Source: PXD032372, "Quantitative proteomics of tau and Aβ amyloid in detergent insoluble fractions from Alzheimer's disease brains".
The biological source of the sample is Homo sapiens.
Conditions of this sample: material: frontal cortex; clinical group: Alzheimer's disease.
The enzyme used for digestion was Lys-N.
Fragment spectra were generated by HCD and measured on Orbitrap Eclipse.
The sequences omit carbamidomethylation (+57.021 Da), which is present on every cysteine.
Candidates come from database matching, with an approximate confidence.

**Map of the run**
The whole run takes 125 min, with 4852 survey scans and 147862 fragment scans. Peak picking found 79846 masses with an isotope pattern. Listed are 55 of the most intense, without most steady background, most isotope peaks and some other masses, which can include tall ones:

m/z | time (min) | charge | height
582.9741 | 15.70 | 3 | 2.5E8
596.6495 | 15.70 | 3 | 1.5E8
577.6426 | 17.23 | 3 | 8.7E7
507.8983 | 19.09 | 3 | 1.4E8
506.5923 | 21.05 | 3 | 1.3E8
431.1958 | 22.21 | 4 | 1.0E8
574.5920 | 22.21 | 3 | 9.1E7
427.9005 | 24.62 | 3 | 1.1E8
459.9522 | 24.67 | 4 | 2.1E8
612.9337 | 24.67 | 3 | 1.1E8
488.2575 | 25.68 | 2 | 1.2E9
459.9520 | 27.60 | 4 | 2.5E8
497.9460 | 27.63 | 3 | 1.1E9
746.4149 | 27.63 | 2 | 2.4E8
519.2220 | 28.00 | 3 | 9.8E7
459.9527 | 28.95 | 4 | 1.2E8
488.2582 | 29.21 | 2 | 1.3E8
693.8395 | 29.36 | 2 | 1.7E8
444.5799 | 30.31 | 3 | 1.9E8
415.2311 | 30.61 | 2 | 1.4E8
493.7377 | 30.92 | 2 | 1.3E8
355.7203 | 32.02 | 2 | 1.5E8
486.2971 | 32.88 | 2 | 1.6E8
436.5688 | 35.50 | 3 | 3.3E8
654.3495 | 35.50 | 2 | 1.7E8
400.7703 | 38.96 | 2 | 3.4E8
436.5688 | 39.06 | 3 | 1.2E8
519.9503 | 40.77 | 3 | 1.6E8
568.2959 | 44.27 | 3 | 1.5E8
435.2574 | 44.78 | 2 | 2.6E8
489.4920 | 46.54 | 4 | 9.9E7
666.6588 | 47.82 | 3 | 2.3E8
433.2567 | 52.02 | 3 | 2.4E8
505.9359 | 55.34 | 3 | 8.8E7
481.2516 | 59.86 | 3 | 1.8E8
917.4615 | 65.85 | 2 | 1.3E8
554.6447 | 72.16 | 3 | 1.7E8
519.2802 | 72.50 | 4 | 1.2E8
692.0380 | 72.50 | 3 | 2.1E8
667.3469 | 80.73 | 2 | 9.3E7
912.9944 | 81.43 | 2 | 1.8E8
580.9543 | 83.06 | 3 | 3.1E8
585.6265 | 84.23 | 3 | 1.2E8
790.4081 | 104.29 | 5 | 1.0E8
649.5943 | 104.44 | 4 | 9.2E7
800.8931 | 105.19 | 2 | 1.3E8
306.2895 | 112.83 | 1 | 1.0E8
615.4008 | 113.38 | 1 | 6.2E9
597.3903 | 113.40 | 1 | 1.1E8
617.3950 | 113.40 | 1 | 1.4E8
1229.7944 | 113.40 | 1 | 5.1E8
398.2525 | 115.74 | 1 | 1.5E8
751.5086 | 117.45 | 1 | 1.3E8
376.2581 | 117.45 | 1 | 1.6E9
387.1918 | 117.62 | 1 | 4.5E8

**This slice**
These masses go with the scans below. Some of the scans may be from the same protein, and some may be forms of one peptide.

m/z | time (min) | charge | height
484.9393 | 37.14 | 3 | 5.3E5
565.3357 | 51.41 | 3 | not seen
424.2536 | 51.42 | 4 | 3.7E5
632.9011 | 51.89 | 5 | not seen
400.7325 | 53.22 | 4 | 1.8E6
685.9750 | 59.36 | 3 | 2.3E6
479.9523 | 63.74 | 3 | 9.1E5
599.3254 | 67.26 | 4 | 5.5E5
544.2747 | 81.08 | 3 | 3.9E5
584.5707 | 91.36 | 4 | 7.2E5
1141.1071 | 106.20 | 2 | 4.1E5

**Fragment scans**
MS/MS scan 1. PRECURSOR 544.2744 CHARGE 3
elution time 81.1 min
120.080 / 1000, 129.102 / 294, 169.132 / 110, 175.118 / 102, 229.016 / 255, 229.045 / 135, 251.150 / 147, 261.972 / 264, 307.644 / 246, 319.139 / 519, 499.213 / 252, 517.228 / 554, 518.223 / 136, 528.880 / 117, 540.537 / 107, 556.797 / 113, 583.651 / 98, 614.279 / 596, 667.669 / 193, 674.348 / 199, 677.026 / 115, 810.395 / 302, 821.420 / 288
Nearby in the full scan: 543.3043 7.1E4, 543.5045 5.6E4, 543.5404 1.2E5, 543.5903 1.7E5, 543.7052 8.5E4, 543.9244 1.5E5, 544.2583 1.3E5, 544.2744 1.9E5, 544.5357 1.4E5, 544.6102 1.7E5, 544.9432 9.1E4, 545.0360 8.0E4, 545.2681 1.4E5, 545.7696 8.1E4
Peptide candidates: {"KGSDEPPVFLEIHY": 0.90}
Fragment ions: 319.139 is y(2); 674.348 is y(5); 821.420 is y(6); 517.228 is b(5); 614.279 is b(6); 307.644 is b(6)(2+); 810.395 is b(8); 499.213 is b(5)-18; 251.150 is IH internal; 120.080 is imm(F)

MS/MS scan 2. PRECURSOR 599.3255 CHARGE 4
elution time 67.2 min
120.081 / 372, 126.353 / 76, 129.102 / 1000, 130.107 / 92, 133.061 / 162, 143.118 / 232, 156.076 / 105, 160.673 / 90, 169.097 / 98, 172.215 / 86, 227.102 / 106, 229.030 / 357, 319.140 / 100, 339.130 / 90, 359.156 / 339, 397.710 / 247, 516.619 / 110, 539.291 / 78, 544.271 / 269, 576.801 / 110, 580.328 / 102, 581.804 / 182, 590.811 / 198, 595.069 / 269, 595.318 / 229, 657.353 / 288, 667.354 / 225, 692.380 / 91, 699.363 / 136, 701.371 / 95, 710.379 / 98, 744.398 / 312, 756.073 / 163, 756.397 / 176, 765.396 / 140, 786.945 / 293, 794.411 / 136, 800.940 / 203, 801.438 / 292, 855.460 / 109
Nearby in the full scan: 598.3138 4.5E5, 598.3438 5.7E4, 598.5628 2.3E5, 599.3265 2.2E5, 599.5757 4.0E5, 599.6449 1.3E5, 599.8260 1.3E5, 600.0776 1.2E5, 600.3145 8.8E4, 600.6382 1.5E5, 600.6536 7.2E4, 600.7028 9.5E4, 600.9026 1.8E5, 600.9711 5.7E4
Peptide candidates: {"KGITSFLVDRDTPGLHIGKPEN": 0.90}
Fragment ions: 133.061 is y(1); 359.156 is y(3); 544.271 is y(5); 657.353 is y(6); 794.411 is y(7); 397.710 is y(7)(2+); 581.804 is y(11)(2+); 699.363 is y(19)(3+); 756.073 is y(21)(3+); 667.354 is b(12)(2+); 744.398 is b(14)(2+); 800.940 is b(15)(2+); 169.097 is b(2)-17; 595.069 is prec-17(4+); 227.102 is PE internal; 120.081 is imm(F); 595.318 is prec-17(4+) 13C; 801.438 is b(15)(2+) 13C

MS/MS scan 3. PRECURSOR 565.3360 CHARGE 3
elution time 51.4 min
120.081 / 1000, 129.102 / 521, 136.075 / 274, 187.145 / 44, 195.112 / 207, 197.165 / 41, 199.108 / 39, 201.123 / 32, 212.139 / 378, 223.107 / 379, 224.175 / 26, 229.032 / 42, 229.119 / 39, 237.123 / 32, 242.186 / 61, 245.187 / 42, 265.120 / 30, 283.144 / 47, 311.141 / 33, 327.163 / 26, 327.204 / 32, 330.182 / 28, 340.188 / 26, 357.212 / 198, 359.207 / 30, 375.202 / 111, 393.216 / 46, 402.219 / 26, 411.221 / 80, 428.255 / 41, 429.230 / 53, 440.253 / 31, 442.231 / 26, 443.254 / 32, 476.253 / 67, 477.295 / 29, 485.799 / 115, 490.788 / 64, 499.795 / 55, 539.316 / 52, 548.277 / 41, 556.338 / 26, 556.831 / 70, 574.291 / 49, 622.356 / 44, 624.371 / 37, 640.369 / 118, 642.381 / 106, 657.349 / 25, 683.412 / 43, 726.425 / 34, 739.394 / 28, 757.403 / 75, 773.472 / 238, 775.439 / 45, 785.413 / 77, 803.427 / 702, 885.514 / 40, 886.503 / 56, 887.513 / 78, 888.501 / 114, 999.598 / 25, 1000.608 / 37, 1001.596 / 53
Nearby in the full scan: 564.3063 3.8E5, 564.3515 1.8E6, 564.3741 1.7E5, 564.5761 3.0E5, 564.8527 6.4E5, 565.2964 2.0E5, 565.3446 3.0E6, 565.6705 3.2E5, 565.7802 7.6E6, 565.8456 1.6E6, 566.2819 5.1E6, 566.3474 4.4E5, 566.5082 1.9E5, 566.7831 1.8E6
Peptide candidates: {"KLRETLNISGPPLKAG": 0.90}
Fragment ions: 726.425 is y(8); 242.186 is b(2); 428.255 is b(7)(2+); 556.831 is b(10)(2+); 622.356 is y(7)-17; 224.175 is b(2)-18

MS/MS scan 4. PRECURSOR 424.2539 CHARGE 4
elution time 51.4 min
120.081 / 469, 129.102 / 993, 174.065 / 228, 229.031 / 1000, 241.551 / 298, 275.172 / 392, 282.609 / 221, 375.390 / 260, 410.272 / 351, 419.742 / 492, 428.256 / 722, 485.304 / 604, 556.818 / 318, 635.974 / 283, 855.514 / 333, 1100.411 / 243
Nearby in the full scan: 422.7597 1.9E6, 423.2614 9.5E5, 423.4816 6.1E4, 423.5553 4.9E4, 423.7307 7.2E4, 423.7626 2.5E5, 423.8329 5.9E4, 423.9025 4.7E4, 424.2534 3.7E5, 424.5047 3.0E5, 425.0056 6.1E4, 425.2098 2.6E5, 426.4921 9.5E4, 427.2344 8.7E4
Peptide candidates: {"KLRETLNISGPPLKAG": 0.90}
Fragment ions: 275.172 is y(3); 485.304 is y(5); 855.514 is b(7); 428.256 is b(7)(2+); 556.818 is b(10)(2+); 419.742 is b(7)-17(2+)

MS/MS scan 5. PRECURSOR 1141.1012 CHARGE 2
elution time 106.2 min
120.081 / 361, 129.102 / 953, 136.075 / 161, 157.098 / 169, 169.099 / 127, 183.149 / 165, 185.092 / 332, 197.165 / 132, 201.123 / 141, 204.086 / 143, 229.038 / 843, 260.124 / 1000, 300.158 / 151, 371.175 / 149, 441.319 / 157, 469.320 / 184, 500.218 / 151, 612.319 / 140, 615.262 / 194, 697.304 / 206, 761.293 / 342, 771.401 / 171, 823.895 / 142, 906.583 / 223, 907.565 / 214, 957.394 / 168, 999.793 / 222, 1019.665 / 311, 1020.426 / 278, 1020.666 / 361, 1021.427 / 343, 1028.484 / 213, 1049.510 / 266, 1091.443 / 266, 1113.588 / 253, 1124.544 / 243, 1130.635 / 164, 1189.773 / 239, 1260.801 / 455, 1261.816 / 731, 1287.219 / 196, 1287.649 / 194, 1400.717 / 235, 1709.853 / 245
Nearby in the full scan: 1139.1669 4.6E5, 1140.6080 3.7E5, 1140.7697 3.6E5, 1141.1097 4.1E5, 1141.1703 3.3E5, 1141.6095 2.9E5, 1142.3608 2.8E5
Peptide candidates: {"KLNLPINIIGLAPLCENM(+15.99)PSG at M+1": 0.60, "KLNLPINIIGLAPLCEN(+0.98)M(+15.99)PSG": 0.30}
Fragment ions for the leading candidate: 260.124 is y(3); 1020.426 is y(9); 1091.443 is y(10); 469.320 is b(4); 906.583 is b(8); 1019.665 is b(9); 1189.773 is b(11); 1260.801 is b(12); 441.319 is a(4); 371.175 is PLC internal; 500.218 is PLCE internal; 1020.666 is b(9) 13C; 1021.427 is y(9) 13C

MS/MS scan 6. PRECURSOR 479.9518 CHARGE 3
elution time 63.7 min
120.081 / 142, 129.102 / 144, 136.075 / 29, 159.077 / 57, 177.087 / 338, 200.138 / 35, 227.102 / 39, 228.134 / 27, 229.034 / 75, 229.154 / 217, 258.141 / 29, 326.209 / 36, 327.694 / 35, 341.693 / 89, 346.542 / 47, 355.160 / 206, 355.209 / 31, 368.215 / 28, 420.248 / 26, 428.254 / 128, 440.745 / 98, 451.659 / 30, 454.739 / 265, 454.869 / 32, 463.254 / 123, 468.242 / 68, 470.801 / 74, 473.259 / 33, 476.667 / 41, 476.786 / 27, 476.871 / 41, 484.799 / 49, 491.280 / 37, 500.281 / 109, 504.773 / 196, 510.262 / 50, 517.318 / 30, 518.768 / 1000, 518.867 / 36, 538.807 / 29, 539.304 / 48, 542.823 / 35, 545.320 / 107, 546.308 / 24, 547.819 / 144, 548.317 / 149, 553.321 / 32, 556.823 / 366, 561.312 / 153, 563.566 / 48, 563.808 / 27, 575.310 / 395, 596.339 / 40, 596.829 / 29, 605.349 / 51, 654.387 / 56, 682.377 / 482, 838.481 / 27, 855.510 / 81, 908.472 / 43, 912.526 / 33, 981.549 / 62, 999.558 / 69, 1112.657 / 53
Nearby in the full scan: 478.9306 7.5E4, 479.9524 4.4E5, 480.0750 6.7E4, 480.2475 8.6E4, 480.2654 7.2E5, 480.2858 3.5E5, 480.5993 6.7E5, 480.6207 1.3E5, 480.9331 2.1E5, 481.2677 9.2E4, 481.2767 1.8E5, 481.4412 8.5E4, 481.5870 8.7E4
Compared with scan 4, this peptide measures about 256.15 Da lighter. Recurring here: scan 4's b(7), b(7)(2+) and b(10)(2+). Moved by the same mass: that scan's y(5) to 229.154 (y(2) here).
Peptide candidates: {"KLRETLNISGPPL": 0.90}
Fragment ions: 229.154 is y(2); 326.209 is y(3); 855.510 is b(7); 428.254 is b(7)(2+); 484.799 is b(8)(2+); 1112.657 is b(10); 556.823 is b(10)(2+); 605.349 is b(11)(2+); 838.481 is b(7)-17; 547.819 is b(10)-18(2+); 548.317 is b(10)-17(2+); 596.339 is b(11)-18(2+); 596.829 is b(11)-17(2+); 500.281 is LRET internal

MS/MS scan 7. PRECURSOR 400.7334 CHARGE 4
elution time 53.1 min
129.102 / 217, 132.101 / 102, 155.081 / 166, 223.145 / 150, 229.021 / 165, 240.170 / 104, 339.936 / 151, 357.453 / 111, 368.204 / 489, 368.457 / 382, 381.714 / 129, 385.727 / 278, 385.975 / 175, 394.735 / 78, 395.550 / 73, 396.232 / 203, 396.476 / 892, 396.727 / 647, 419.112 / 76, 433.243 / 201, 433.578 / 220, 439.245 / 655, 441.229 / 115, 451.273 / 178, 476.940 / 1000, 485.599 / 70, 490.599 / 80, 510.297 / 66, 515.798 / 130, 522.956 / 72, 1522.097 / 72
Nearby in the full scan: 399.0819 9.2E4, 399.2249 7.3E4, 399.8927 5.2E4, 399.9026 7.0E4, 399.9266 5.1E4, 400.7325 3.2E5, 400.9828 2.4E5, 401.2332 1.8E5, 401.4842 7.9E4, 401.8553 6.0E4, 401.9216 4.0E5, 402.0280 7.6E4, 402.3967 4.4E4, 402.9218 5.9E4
Peptide candidates: unidentified

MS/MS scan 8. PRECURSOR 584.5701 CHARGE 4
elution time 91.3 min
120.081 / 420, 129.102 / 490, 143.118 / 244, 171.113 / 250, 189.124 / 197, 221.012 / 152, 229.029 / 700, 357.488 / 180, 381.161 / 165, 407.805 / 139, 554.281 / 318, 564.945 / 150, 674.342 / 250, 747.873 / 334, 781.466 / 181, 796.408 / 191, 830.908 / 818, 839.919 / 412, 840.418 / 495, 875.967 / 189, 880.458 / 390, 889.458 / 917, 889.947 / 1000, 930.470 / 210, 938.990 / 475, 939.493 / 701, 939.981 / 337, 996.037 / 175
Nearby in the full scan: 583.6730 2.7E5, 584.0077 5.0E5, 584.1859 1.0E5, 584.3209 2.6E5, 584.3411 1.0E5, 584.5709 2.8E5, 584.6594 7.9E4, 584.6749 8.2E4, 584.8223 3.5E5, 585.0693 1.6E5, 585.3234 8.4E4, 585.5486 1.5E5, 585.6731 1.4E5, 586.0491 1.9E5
Peptide candidates: {"KTRTFYGLHQDFPSVVLVGLG at M+1": 0.90}
Fragment ions: 189.124 is y(2); 674.342 is b(11)(2+); 747.873 is b(12)(2+); 796.408 is b(13)(2+); 839.919 is b(14)(2+); 889.458 is b(15)(2+); 938.990 is b(16)(2+); 171.113 is y(2)-18; 830.908 is b(14)-18(2+); 880.458 is b(15)-18(2+); 930.470 is b(16)-17(2+); 120.081 is imm(F); 840.418 is b(14)(2+) 13C; 939.493 is b(16)(2+) 13C

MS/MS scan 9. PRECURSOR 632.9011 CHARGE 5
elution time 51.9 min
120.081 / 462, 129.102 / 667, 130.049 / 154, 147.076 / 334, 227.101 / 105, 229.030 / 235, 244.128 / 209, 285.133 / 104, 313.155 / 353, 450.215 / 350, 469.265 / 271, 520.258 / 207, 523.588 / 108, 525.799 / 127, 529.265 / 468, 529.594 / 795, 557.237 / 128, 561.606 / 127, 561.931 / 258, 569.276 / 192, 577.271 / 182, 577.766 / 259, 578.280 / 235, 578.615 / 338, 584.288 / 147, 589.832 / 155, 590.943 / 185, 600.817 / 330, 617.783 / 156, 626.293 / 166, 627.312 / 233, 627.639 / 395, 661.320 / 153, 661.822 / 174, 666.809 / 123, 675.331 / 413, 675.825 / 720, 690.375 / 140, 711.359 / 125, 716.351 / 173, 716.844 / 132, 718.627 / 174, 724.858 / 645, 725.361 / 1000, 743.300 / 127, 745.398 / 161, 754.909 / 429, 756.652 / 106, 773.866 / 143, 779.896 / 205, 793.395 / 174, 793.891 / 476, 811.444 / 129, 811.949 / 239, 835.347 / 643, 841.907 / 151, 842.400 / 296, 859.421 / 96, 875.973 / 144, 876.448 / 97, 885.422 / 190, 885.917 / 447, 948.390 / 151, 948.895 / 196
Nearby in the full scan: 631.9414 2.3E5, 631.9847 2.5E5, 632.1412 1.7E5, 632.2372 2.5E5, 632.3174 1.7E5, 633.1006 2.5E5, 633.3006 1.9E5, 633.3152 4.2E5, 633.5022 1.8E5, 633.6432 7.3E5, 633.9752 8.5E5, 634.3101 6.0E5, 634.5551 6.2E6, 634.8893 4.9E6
Peptide candidates: no peptide assigned

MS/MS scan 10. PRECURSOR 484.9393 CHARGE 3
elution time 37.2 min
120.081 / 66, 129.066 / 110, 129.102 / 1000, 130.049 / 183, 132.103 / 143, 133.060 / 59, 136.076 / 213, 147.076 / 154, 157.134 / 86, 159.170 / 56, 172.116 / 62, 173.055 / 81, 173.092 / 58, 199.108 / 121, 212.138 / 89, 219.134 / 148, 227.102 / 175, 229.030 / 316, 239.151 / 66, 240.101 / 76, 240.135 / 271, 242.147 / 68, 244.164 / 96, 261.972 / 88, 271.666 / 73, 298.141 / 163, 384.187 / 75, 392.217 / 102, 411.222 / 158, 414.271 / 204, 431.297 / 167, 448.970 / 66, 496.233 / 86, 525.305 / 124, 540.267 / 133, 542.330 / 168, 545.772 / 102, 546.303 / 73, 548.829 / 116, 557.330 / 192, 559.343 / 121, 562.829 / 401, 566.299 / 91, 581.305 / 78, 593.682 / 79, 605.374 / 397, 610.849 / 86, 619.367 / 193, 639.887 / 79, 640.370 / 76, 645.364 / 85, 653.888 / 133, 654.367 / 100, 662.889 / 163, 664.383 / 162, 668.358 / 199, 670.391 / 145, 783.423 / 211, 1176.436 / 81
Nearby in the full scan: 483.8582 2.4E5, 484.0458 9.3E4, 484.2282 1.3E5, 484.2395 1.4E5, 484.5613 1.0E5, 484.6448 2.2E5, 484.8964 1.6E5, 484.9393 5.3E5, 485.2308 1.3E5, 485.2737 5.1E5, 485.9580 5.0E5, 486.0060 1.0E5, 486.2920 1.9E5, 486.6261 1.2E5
Peptide candidates: {"KTALQQPEAIEKP": 0.90}
Fragment ions: 244.164 is y(2); 557.330 is y(5); 783.423 is y(7); 392.217 is y(7)(2+); 414.271 is b(4); 542.330 is b(5); 271.666 is b(5)(2+); 670.391 is b(6); 668.358 is y(6)-18; 212.138 is b(2)-18; 525.305 is b(5)-17

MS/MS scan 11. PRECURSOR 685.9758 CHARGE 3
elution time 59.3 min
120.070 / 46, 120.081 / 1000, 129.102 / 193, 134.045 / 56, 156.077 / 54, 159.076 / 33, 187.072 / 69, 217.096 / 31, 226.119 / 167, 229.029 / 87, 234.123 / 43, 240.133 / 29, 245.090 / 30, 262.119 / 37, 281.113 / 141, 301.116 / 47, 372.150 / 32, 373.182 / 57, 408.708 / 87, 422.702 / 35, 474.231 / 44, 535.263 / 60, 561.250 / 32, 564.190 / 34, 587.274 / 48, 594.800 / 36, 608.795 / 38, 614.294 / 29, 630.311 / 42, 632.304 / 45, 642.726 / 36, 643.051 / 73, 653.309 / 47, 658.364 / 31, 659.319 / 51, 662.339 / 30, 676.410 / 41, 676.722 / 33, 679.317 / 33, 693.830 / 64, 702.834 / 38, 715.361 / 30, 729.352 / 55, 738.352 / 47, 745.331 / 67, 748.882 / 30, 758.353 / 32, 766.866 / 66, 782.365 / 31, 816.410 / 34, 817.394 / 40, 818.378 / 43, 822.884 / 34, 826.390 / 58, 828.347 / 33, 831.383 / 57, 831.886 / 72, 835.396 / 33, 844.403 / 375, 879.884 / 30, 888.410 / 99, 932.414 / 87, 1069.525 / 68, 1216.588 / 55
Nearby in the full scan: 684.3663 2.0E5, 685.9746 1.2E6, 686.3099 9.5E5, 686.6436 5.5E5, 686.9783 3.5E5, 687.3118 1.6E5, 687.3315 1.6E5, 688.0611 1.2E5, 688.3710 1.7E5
Peptide candidates: {"KEKEDDVPQFTSAGENFD": 0.99}
Fragment ions: 134.045 is y(1); 281.113 is y(2); 630.311 is b(5); 745.331 is b(6); 844.403 is b(7); 422.702 is b(7)(2+); 1069.525 is b(9); 535.263 is b(9)(2+); 1216.588 is b(10); 608.795 is b(10)(2+); 659.319 is b(11)(2+); 702.834 is b(12)(2+); 738.352 is b(13)(2+); 766.866 is b(14)(2+); 831.383 is b(15)(2+); 888.410 is b(16)(2+); 564.190 is y(5)-17; 240.133 is b(2)-18; 826.390 is b(7)-18; 693.830 is b(12)-18(2+); 729.352 is b(13)-18(2+); 758.353 is b(14)-17(2+); 822.884 is b(15)-17(2+); 879.884 is b(16)-17(2+); 816.410 is a(7); 159.076 is SA internal; 187.072 is GE internal; 226.119 is PQ internal; 234.123 is NF-28 internal; 262.119 is NF internal; 301.116 is GEN internal; 372.150 is AGEN internal; 474.231 is PQFT internal; 632.304 is PQFTSA internal; 120.081 is imm(F); 831.886 is b(15)(2+) 13C

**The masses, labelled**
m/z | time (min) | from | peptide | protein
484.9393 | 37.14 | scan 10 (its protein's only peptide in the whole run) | KTALQQPEAIEKP | PDE1C (rests on one peptide)
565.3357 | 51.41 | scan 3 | KLRETLNISGPPLKAG | LAP3
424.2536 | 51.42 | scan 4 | KLRETLNISGPPLKAG | LAP3
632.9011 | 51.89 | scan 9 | unlabelled | -
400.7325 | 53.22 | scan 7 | unlabelled | -
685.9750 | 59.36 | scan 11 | KEKEDDVPQFTSAGENFD | LAP3
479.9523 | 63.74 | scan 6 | KLRETLNISGPPL | LAP3
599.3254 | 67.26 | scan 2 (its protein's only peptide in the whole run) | KGITSFLVDRDTPGLHIGKPEN | ACADSB (rests on one peptide)
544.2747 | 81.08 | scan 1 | KGSDEPPVFLEIHY | LAP3
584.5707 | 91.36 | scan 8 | KTRTFYGLHQDFPSVVLVGLG at M+1 | LAP3
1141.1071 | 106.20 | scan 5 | KLNLPINIIGLAPLCENM(+15.99)PSG at M+1 (uncertain) | LAP3

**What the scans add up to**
- Scans 1, 3, 4, 5, 6, 8 and 11: 6 peptides of Cytosol aminopeptidase (LAP3, P28838). These scans cover residues 43-60, 66-102, 253-266 and 321-341 of its 519 residues.